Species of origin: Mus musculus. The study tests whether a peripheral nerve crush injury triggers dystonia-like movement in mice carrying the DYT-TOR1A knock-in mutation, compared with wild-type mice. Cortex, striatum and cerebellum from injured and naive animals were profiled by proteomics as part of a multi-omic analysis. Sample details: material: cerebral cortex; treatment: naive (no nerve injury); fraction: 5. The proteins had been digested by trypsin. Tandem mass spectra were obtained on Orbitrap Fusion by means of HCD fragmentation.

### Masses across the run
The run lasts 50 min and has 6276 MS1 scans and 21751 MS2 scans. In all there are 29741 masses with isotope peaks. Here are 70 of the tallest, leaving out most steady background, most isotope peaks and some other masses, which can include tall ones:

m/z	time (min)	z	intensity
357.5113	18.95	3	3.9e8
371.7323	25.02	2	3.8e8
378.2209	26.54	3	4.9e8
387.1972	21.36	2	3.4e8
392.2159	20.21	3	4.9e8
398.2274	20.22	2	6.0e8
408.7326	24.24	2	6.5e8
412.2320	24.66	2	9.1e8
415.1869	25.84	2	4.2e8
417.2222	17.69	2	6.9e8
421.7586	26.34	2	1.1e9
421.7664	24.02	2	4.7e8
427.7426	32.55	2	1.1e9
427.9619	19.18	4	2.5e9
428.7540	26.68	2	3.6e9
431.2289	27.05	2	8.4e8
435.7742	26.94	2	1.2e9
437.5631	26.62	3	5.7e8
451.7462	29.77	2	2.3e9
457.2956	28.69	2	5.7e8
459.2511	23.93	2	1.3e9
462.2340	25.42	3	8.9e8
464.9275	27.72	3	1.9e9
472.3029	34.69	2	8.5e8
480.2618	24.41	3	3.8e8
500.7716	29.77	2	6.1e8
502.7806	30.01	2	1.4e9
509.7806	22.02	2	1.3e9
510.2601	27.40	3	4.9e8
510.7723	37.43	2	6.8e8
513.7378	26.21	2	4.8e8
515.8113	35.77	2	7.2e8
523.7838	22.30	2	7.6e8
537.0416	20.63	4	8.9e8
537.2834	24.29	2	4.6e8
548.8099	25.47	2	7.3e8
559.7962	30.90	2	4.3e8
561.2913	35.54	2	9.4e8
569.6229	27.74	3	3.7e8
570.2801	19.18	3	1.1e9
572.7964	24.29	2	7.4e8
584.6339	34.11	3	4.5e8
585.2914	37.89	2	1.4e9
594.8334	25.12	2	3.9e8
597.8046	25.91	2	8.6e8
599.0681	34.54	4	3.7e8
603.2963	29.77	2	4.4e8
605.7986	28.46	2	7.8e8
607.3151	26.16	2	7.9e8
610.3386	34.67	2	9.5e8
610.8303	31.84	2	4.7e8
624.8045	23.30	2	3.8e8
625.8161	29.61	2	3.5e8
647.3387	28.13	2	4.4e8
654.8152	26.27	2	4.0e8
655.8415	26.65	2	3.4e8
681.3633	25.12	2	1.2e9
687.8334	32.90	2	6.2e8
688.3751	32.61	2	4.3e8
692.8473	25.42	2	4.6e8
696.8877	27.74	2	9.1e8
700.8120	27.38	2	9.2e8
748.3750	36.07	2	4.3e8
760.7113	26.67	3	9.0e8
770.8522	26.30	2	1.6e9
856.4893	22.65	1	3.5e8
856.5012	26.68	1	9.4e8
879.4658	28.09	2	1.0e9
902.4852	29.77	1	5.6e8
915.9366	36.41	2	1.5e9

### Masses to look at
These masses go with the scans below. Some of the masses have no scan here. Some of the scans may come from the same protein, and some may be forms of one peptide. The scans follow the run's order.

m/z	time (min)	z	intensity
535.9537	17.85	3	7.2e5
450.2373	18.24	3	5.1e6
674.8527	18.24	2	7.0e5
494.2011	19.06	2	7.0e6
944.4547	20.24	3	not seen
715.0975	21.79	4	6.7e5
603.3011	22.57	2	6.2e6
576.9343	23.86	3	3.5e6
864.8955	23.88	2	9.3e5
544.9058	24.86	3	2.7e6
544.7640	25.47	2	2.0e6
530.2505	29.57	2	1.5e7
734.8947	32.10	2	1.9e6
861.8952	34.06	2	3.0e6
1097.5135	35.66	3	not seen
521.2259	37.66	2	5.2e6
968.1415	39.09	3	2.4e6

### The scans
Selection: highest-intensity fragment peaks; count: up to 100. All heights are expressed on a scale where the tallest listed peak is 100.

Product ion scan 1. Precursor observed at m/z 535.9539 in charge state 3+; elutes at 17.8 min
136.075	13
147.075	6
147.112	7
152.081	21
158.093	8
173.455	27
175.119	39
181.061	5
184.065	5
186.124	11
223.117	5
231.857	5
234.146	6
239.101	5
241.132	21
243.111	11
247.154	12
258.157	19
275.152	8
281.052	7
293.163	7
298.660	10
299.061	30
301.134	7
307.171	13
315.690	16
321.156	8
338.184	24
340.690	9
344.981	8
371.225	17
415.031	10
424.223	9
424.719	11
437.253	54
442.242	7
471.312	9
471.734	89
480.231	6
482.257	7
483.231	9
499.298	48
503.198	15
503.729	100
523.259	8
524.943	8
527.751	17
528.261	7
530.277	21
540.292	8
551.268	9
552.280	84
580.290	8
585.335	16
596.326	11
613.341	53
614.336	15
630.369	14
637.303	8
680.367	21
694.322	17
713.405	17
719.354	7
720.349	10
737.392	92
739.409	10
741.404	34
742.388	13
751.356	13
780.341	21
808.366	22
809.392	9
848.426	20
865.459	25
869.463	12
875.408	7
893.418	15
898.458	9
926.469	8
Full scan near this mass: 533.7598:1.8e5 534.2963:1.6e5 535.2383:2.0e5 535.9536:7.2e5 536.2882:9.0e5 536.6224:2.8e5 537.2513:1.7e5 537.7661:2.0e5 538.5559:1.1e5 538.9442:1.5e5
Possible identities:
1) TRLQNQQGKDVYR (near certain, 99%)
Source protein: Mitochondrial glutamate carrier 2 (Slc25a18, Q9DB41)
Ion assignments: 136.075 (Y immonium) | 158.093 (y1-NH3) | 175.119 (y1) | 186.124 (b3^2) | 241.132 (b2-NH3) | 243.111 (int. QN) | 258.157 (b2) | 298.660 (b5-NH3^2) | 307.171 (b5^2) | 321.156 (y2-NH3) | 338.184 (y2) | 340.690 (y5^2) | 424.223 (y7-H2O^2) | 424.719 (y7-NH3^2) | 437.253 (y3) | 442.242 (int. QQGK) | 499.298 (b4) | 530.277 (prec-NH3^3) | 552.280 (y4) | 596.326 (b5-NH3) | 613.341 (b5) | 680.367 (y5) | 713.405 (a6) | 737.392 (y6) | 741.404 (b6) | 848.426 (y7-NH3) | 865.459 (y7) | 869.463 (b7) | 926.469 (b8)

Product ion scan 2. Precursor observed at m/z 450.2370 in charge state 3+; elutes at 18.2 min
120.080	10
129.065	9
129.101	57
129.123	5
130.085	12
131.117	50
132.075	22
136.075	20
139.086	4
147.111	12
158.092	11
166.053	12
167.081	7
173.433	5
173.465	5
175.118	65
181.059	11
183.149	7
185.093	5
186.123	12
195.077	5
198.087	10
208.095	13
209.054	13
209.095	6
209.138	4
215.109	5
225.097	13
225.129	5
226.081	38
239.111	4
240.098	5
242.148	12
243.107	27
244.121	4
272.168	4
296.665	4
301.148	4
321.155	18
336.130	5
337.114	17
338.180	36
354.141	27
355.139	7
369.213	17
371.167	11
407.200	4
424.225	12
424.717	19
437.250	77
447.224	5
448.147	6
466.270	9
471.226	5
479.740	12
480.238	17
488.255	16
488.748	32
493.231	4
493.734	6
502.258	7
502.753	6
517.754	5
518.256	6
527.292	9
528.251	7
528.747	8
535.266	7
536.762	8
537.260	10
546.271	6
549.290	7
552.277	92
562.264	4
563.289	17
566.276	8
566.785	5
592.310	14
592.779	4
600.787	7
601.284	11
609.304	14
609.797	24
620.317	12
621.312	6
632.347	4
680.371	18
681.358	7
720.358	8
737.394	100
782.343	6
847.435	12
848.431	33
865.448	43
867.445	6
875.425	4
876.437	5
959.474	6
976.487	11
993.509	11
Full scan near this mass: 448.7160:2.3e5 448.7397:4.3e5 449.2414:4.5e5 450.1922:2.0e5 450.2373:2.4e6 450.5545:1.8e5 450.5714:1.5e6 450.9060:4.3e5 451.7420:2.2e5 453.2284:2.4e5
Against scan 1, the neutral mass is about 257.15 Da lighter. Shared peaks include that scan's y1, y2, y3, y4, y5, y6 and y7. Shifted by that mass: scan 1's b4 to 242.148 (b2 here).
Possible identities:
1) LQNQQGKDVYR (near certain, 99%)
Source protein: Mitochondrial glutamate carrier 2 (Slc25a18, Q9DB41)
Ion assignments: 136.075 (Y immonium) | 158.092 (y1-NH3) | 175.118 (y1) | 186.123 (int. GK) | 242.148 (b2) | 243.107 (int. QN) | 301.148 (int. GKD) | 321.155 (y2-NH3) | 338.180 (y2) | 371.167 (int. QNQ) | 424.225 (y7-H2O^2) | 424.717 (y7-NH3^2) | 437.250 (y3) | 488.255 (y8-H2O^2) | 488.748 (y8-NH3^2) | 552.277 (y4) | 609.304 (y10-H2O^2) | 609.797 (y10-NH3^2) | 680.371 (y5) | 720.358 (y6-NH3) | 737.394 (y6) | 847.435 (y7-H2O) | 848.431 (y7-NH3) | 865.448 (y7) | 976.487 (y8-NH3) | 993.509 (y8)

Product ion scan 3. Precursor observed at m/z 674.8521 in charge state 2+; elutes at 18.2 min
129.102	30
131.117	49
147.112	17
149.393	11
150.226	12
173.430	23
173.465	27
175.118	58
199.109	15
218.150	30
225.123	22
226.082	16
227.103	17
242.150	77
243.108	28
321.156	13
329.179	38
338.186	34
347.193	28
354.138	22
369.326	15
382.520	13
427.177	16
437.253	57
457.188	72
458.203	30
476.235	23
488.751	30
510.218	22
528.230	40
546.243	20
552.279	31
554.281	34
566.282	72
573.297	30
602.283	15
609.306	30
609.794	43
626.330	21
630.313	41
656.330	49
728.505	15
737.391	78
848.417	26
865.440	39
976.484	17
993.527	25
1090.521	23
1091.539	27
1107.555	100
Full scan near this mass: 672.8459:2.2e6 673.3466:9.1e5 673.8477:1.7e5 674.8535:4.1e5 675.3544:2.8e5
Same neutral mass as scan 2, at another charge and at about the same time. The peaks in common include that scan's b2, y1, y2, y3, y4, y6, y7 and y8.
Possible identities:
1) LQNQQGKDVYR (near certain, 99%)
Source protein: Mitochondrial glutamate carrier 2 (Slc25a18, Q9DB41)
Ion assignments: 175.118 (y1) | 225.123 (b2-NH3) | 242.150 (b2) | 243.108 (int. QN) | 321.156 (y2-NH3) | 338.186 (y2) | 437.253 (y3) | 488.751 (y8-NH3^2) | 552.279 (y4) | 554.281 (y9^2) | 609.306 (y10-H2O^2) | 609.794 (y10-NH3^2) | 737.391 (y6) | 848.417 (y7-NH3) | 865.440 (y7) | 976.484 (y8-NH3) | 993.527 (y8) | 1090.521 (y9-NH3) | 1107.555 (y9)

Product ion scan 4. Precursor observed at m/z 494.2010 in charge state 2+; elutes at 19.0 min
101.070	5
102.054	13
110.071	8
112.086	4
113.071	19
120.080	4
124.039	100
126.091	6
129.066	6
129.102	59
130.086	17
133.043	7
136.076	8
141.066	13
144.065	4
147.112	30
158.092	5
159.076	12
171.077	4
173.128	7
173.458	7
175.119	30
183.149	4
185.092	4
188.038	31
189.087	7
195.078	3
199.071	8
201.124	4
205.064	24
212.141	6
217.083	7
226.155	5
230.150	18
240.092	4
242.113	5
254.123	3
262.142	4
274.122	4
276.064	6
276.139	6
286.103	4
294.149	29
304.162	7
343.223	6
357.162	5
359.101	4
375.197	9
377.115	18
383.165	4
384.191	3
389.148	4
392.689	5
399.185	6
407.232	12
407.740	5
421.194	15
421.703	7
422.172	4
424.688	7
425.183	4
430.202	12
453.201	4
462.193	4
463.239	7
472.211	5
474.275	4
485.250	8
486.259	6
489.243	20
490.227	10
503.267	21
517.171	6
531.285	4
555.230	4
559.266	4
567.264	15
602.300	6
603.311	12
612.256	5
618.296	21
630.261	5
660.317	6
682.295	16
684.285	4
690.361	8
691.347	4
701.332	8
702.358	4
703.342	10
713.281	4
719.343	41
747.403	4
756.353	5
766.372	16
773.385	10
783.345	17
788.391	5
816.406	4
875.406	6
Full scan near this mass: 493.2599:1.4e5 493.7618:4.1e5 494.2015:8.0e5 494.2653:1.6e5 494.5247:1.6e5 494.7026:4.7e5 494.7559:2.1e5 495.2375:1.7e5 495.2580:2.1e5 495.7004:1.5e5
Possible identities:
1) GM(ox)TDC(cam)LM(ox)K (near certain, 99%)
Source protein: Mitochondrial glutamate carrier 2 (Slc25a18, Q9DB41)
Ion assignments: 129.102 (y1-H2O) | 130.086 (y1-NH3) | 133.043 (C(cam) immonium) | 141.066 (b2-CH4SO) | 147.112 (y1) | 205.064 (b2) | 230.150 (y2-CH4SO) | 242.113 (b3-CH4SO) | 276.139 (y2-H2O) | 294.149 (y2) | 383.165 (y6-H2O^2) | 407.232 (y3) | 503.267 (y4-CH4SO) | 517.171 (b5-CH4SO) | 567.264 (y4) | 618.296 (y5-CH4SO) | 630.261 (b6-CH4SO) | 682.295 (y5) | 719.343 (y6-CH4SO) | 783.345 (y6)

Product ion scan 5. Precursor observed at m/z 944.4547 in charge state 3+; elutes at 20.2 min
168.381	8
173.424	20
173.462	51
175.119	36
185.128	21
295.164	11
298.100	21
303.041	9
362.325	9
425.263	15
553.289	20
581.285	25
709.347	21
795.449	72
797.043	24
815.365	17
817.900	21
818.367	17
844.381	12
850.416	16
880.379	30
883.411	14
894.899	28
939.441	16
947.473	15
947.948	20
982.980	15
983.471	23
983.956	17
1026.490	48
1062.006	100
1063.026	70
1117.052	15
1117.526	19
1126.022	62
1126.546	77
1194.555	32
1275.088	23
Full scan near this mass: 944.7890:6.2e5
Possible identities:
1) LAVC(cam)HQASASATPTSRPYSTGSTSTHR (very likely, 90%)
Source protein: Mitochondrial glutamate carrier 2 (Slc25a18, Q9DB41)
Ion assignments: 175.119 (y1) | 185.128 (b2) | 553.289 (a5) | 581.285 (b5) | 709.347 (b6) | 817.900 (y15^2) | 947.473 (y18^2) | 982.980 (y19^2) | 1026.490 (y20^2) | 1062.006 (y21^2) | 1117.052 (y22-H2O^2) | 1117.526 (y22-NH3^2) | 1126.022 (y22^2) | 1194.555 (y23^2)

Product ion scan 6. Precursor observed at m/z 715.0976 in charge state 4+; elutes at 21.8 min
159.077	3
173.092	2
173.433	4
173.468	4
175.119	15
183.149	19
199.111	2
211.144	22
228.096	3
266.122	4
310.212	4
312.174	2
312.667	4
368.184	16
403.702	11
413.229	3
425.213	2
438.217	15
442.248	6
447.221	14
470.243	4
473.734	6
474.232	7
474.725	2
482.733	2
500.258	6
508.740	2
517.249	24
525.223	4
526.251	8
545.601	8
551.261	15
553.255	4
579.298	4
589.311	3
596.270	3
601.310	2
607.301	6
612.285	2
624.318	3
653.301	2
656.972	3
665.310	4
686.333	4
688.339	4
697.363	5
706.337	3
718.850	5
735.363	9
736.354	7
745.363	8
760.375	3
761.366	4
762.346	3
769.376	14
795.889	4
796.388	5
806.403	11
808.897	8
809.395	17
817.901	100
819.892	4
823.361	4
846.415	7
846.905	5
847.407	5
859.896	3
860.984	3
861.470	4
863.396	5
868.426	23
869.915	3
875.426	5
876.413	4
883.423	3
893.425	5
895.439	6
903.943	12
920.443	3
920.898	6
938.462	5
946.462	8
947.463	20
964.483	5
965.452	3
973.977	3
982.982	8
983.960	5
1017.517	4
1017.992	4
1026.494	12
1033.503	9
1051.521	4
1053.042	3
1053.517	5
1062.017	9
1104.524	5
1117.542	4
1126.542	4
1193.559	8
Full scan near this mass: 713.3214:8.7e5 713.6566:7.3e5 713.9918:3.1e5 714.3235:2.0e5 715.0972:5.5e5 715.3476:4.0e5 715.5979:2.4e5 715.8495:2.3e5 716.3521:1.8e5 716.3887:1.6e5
Against scan 5, the neutral mass is about 26.02 Da heavier. Recurring here: scan 5's y1, y15^2, y18^2, y19^2, y20^2 and y21^2. Moved by the same mass: that scan's b2 to 211.144, b5 to 607.301, b6 to 735.363.
Possible identities:
1) (+26)-LAVC(cam)HQASASATPTSRPYSTGSTSTHR (very likely, 90%)
Source protein: Mitochondrial glutamate carrier 2 (Slc25a18, Q9DB41)
Ion assignments: 159.077 (int. AS) | 173.092 (int. AT) | 175.119 (y1) | 183.149 (a2) | 211.144 (b2) | 310.212 (b3) | 312.174 (y2) | 368.184 (b6^2) | 403.702 (b7^2) | 413.229 (y3) | 438.217 (b8-H2O^2) | 442.248 (a4) | 447.221 (b8^2) | 470.243 (b4) | 473.734 (b9-H2O^2) | 474.232 (b9-NH3^2) | 482.733 (b9^2) | 500.258 (y4) | 517.249 (b10-H2O^2) | 525.223 (int. VC(cam)HQ) | 526.251 (b10^2) | 545.601 (y15^3) | 553.255 (b11-NH3^2) | 601.310 (y5) | 607.301 (b5) | 612.285 (b12^2) | 688.339 (y6) | 718.850 (y13^2) | 735.363 (b6) | 745.363 (y7) | 760.375 (y14-H2O^2) | 769.376 (y14^2) | 806.403 (b7) | 808.897 (y15-H2O^2) | 809.395 (y15-NH3^2) | 817.901 (y15^2) | 846.415 (y8) | 859.896 (y16-NH3^2) | 868.426 (y16^2) | 875.426 (b8-H2O) | 876.413 (b8-NH3) | 893.425 (b8) | 895.439 (y17-NH3^2) | 903.943 (y17^2) | 938.462 (y18-H2O^2) | 946.462 (b9-H2O) | 947.463 (y18^2) | 964.483 (b9) | 973.977 (y19-H2O^2) | 982.982 (y19^2) | 1017.992 (y20-NH3^2) | 1026.494 (y20^2) | 1033.503 (b10-H2O) | 1062.017 (y21^2) | 1104.524 (b11-H2O) | 1117.542 (y22-NH3^2) | 1193.559 (y11)

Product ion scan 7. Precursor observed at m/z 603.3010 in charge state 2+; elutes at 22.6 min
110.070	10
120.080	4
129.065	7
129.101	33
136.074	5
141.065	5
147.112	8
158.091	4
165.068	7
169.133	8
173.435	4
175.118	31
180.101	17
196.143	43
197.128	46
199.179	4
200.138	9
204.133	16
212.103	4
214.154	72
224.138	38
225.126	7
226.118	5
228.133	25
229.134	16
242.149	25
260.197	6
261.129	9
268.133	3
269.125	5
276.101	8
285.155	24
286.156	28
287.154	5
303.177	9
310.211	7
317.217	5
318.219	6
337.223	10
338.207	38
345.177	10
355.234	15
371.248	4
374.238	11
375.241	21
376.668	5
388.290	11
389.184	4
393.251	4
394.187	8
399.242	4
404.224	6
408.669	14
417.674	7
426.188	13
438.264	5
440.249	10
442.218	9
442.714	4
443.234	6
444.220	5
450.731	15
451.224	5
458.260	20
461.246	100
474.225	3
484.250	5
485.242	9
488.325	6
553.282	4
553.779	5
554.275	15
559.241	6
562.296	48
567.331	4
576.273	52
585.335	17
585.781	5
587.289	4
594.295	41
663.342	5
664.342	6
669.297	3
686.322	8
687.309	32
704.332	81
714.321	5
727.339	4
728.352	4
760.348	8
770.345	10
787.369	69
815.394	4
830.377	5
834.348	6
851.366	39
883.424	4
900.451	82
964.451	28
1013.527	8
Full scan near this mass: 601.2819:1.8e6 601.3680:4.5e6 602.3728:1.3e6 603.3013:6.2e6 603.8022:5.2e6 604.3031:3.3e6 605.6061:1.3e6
Possible identities:
1) QLLM(ox)QDGTQR (near certain, 99%)
Source protein: Mitochondrial glutamate carrier 2 (Slc25a18, Q9DB41)
Ion assignments: 158.091 (y1-NH3) | 175.118 (y1) | 214.154 (a2) | 224.138 (b2-H2O) | 225.126 (b2-NH3) | 242.149 (b2) | 261.129 (int. LM(ox)) | 276.101 (int. M(ox)Q) | 303.177 (y2) | 337.223 (b3-H2O) | 338.207 (b3-NH3) | 355.234 (b3) | 389.184 (int. LM(ox)Q) | 394.187 (y7-CH4SO^2) | 404.224 (y3) | 417.674 (y7-NH3^2) | 426.188 (y7^2) | 443.234 (y4-H2O) | 444.220 (y4-NH3) | 461.246 (y4) | 485.242 (b4-NH3) | 559.241 (y5-NH3) | 576.273 (y5) | 594.295 (prec-H2O^2) | 686.322 (y6-H2O) | 687.309 (y6-NH3) | 704.332 (y6) | 727.339 (b6-H2O) | 787.369 (y7-CH4SO) | 834.348 (y7-NH3) | 851.366 (y7) | 900.451 (y8-CH4SO) | 964.451 (y8)

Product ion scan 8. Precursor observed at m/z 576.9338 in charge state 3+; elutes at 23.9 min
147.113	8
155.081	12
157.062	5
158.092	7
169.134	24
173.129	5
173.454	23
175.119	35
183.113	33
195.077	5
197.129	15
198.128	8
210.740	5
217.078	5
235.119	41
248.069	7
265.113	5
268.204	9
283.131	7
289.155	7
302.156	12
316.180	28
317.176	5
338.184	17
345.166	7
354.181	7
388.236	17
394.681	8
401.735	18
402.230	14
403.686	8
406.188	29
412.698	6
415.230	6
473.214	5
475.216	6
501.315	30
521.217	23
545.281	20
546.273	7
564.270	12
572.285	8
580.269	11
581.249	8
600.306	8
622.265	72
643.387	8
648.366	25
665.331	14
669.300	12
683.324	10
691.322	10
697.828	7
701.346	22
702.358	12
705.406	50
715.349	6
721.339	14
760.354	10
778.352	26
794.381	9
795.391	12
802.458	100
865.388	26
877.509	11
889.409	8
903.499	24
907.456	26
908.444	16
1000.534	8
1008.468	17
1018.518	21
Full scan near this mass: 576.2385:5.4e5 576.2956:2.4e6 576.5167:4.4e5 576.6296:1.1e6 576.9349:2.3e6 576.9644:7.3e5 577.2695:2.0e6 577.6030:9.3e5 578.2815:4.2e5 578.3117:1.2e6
Possible identities:
1) KGLGEDTYSGVTDC(cam)AR (near certain, 99%)
Source protein: Mitochondrial glutamate carrier 2 (Slc25a18, Q9DB41)
Ion assignments: 158.092 (y1-NH3) | 175.119 (y1) | 406.188 (y3) | 521.217 (y4) | 600.306 (b6) | 622.265 (y5) | 701.346 (b7) | 721.339 (y6) | 760.354 (y7-H2O) | 778.352 (y7) | 865.388 (y8) | 1008.468 (b10)

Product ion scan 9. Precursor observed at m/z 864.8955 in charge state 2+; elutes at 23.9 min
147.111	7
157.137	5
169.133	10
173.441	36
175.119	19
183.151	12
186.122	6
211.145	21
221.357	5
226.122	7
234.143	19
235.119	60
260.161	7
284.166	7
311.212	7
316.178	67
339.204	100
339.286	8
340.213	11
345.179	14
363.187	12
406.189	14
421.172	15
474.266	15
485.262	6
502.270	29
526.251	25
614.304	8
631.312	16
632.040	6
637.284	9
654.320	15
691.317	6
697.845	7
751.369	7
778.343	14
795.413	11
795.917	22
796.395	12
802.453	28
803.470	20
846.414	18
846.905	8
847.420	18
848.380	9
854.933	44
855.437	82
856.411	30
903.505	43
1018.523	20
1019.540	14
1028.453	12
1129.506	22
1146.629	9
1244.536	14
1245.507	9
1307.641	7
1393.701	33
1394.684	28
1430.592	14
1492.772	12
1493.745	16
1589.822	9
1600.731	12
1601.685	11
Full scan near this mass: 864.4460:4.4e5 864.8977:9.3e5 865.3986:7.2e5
Same neutral mass as scan 8, in a different charge state and at about the same time. The peaks in common include that scan's y1, y3 and y7.
Possible identities:
1) KGLGEDTYSGVTDC(cam)AR (near certain, 99%)
Source protein: Mitochondrial glutamate carrier 2 (Slc25a18, Q9DB41)
Ion assignments: 175.119 (y1) | 186.122 (b2) | 339.204 (b4-NH3) | 406.189 (y3) | 778.343 (y7) | 846.414 (b8-H2O) | 847.420 (b8-H2O iso1) | 1028.453 (y9) | 1129.506 (y10) | 1244.536 (y11) | 1430.592 (y13) | 1600.731 (y15)

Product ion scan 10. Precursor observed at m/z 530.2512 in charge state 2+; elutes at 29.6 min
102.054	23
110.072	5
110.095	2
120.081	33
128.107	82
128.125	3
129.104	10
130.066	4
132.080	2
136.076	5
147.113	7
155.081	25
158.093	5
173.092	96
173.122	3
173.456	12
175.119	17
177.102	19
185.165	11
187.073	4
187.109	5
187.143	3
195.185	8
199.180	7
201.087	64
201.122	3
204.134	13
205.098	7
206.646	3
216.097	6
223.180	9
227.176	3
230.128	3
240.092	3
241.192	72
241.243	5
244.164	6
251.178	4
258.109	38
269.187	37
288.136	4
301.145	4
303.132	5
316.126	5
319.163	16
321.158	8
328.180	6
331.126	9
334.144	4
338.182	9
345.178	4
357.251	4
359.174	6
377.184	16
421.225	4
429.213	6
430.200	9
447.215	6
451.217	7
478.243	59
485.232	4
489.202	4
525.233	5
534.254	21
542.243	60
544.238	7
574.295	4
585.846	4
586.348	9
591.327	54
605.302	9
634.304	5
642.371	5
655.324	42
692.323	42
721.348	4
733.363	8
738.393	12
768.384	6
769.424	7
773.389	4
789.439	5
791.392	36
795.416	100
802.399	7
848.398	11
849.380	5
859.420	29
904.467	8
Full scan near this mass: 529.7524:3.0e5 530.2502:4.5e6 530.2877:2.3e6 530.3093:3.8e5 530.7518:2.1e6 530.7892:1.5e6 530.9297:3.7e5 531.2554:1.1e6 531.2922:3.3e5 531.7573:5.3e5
Possible identities:
1) AEGFLGM(ox)YR (near certain, 99%)
Source protein: Mitochondrial glutamate carrier 2 (Slc25a18, Q9DB41)
Ion assignments: 102.054 (E immonium) | 120.081 (F immonium) | 136.076 (Y immonium) | 158.093 (y1-NH3) | 173.092 (a2) | 175.119 (y1) | 201.087 (b2) | 258.109 (b3) | 321.158 (y2-NH3) | 338.182 (y2) | 478.243 (y4-CH4SO) | 542.243 (y4) | 591.327 (y5-CH4SO) | 655.324 (y5) | 738.393 (y6-CH4SO) | 795.416 (y7-CH4SO) | 802.399 (y6) | 859.420 (y7)

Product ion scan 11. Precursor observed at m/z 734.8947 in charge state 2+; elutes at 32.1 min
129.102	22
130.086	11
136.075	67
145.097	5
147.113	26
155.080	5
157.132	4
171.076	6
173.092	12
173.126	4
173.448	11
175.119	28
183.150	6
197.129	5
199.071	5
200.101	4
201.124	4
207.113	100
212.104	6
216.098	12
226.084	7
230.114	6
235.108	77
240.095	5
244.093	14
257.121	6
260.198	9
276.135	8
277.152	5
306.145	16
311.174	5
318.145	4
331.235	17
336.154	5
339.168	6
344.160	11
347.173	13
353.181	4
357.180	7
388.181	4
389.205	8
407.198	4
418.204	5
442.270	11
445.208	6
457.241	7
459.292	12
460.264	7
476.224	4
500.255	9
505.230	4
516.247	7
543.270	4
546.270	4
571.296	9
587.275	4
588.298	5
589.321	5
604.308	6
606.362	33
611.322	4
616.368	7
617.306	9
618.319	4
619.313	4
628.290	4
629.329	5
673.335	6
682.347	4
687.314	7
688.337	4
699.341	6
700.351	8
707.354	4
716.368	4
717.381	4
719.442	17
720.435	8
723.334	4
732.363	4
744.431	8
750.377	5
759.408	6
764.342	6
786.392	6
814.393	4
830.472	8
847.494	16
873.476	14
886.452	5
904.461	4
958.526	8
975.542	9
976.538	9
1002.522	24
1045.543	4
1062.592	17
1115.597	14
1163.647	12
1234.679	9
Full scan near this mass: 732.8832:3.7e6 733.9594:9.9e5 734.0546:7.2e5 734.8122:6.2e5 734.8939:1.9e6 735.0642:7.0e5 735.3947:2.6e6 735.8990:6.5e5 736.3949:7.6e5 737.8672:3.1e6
Possible identities:
1) AYATSQQIFQAIK (near certain, 99%)
Source protein: MICOS complex subunit Mic27 (Apool, Q78IK4)
Ion assignments: 129.102 (y1-H2O) | 130.086 (y1-NH3) | 136.075 (Y immonium) | 145.097 (int. AT-CO) | 147.113 (y1) | 155.080 (int. AT-H2O) | 173.092 (int. AT) | 200.101 (int. QA) | 207.113 (a2) | 216.098 (int. SQ) | 235.108 (b2) | 260.198 (y2) | 276.135 (int. FQ) | 306.145 (b3) | 318.145 (int. YAT-H2O) | 331.235 (y3) | 336.154 (int. YAT) | 347.173 (int. FQA) | 388.181 (int. ATSQ) | 407.198 (b4) | 442.270 (y4-NH3) | 457.241 (int. SQQI) | 459.292 (y4) | 606.362 (y5) | 719.442 (y6) | 830.472 (y7-NH3) | 847.494 (y7) | 958.526 (y8-NH3) | 1062.592 (y9) | 1163.647 (y10) | 1234.679 (y11)

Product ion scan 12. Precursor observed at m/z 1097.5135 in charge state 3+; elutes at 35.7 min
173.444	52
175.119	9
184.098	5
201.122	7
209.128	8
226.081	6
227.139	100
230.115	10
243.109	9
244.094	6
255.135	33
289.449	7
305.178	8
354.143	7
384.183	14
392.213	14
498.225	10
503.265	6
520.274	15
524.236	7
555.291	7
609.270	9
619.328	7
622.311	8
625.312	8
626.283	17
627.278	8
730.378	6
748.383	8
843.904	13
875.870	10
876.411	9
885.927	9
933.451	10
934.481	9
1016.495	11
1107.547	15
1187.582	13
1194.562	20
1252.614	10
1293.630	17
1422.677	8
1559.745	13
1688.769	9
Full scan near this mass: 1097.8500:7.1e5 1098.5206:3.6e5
Possible identities:
1) (+26)-DIENQYETQITQIEHEVSSSGQEVQSSAK (very likely, 85%)
Source protein: Keratin, type I cytoskeletal 9 (KRT9, P35527, Homo sapiens) (or a close relative), a common contaminant
Ion assignments: 201.122 (y2-NH3) | 226.081 (int. EN-H2O) | 227.139 (a2) | 230.115 (int. TQ) | 243.109 (int. NQ) | 244.094 (int. EN) | 255.135 (b2) | 305.178 (y3) | 384.183 (b3) | 392.213 (y4) | 498.225 (b4) | 520.274 (y5) | 626.283 (b5) | 730.378 (y7-H2O) | 748.383 (y7) | 933.451 (y9) | 1107.547 (y11) | 1194.562 (y12) | 1293.630 (y13) | 1422.677 (y14) | 1559.745 (y15) | 1688.769 (y16)

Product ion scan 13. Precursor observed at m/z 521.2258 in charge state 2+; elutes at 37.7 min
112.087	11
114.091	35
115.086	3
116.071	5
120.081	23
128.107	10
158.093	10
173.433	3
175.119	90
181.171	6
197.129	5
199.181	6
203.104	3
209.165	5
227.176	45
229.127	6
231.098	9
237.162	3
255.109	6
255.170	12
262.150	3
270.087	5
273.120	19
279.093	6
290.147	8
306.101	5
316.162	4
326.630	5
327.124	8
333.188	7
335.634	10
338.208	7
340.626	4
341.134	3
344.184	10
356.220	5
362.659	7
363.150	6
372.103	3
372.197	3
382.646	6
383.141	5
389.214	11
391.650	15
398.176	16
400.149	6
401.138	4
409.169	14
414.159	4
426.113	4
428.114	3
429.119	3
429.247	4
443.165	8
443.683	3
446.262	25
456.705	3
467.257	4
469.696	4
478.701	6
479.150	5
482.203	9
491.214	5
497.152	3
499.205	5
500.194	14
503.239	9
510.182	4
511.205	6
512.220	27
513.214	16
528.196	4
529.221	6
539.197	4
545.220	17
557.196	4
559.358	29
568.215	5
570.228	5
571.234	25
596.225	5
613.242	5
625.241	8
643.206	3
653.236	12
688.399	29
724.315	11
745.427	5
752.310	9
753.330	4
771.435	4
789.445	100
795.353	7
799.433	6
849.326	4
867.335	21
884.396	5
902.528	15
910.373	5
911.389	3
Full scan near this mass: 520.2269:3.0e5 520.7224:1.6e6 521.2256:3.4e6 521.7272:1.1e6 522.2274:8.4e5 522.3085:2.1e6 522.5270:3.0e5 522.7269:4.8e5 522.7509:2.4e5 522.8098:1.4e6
Possible identities: none found

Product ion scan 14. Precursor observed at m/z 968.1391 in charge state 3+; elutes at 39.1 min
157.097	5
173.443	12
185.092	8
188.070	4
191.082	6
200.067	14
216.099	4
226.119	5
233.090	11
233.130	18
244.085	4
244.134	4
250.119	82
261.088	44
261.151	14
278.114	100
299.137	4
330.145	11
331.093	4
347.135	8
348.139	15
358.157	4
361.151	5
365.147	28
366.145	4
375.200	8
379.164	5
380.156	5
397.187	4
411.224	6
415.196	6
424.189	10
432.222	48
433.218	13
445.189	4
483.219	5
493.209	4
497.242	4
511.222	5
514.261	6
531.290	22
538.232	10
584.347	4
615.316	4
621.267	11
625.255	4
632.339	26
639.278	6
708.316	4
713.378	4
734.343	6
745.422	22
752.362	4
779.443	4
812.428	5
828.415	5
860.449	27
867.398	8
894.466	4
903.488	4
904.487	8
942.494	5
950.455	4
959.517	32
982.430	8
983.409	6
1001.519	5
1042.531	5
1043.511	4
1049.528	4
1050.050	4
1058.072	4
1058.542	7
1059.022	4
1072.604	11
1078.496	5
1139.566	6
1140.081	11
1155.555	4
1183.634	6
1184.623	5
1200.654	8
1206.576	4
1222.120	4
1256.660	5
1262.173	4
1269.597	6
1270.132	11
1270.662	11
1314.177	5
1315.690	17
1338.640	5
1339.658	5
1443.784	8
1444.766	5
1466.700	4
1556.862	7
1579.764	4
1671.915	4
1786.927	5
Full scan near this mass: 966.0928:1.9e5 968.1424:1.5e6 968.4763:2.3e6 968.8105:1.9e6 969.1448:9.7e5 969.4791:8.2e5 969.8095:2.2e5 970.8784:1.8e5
Possible identities:
1) NYSPYYNTIDDLKDQIVDLTVGNNK (near certain, 99%)
Source protein: Keratin, type I cytoskeletal 9 (KRT9, P35527, Homo sapiens) (or a close relative), a common contaminant
Ion assignments: 157.097 (int. VG) | 185.092 (int. SP) | 216.099 (int. NT) | 250.119 (a2) | 261.088 (b2-NH3) | 278.114 (b2) | 347.135 (b3-H2O) | 361.151 (int. YNT-H2O) | 365.147 (b3) | 375.200 (y3) | 379.164 (int. YNT) | 415.196 (y4-NH3) | 424.189 (int. PYY) | 432.222 (y4) | 511.222 (int. YSPY) | 514.261 (y5-NH3) | 531.290 (y5) | 538.232 (int. PYYN) | 615.316 (y6-NH3) | 632.339 (y6) | 639.278 (int. PYYNT) | 745.422 (y7) | 752.362 (int. PYYNTI) | 860.449 (y8) | 942.494 (y9-NH3) | 959.517 (y9) | 1072.604 (y10) | 1183.634 (y11-NH3) | 1200.654 (y11) | 1315.690 (y12) | 1443.784 (y13) | 1556.862 (y14) | 1786.927 (y16)

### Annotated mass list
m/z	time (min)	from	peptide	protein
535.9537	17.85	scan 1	TRLQNQQGKDVYR	Slc25a18
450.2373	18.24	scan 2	LQNQQGKDVYR	Slc25a18
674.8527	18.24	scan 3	LQNQQGKDVYR	Slc25a18
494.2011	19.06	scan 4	GM(ox)TDC(cam)LM(ox)K	Slc25a18
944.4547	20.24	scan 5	LAVC(cam)HQASASATPTSRPYSTGSTSTHR	Slc25a18
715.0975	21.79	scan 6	(+26)-LAVC(cam)HQASASATPTSRPYSTGSTSTHR	Slc25a18
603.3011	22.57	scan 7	QLLM(ox)QDGTQR	Slc25a18
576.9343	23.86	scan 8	KGLGEDTYSGVTDC(cam)AR	Slc25a18
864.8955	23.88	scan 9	KGLGEDTYSGVTDC(cam)AR	Slc25a18
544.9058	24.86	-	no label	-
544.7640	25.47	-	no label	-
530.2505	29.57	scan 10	AEGFLGM(ox)YR	Slc25a18
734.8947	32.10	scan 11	AYATSQQIFQAIK	Apool
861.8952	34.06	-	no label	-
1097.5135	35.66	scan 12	(+26)-DIENQYETQITQIEHEVSSSGQEVQSSAK	KRT9 of Homo sapiens (or a close relative), a contaminant
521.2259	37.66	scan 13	no label	-
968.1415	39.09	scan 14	NYSPYYNTIDDLKDQIVDLTVGNNK	KRT9 of Homo sapiens (or a close relative), a contaminant

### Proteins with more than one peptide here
- Scans 1, 2, 3, 4, 5, 6, 7, 8, 9 and 10: 7 peptides of Mitochondrial glutamate carrier 2 (Slc25a18, Q9DB41). These scans cover residues 39-59, 63-71, 96-105, 141-167 and 259-274 of its 320 residues.
- Scans 12 and 14: 2 peptides of Keratin, type I cytoskeletal 9 (KRT9, P35527, Homo sapiens), a common contaminant. These scans cover residues 200-224 and 340-368 of its 623 residues.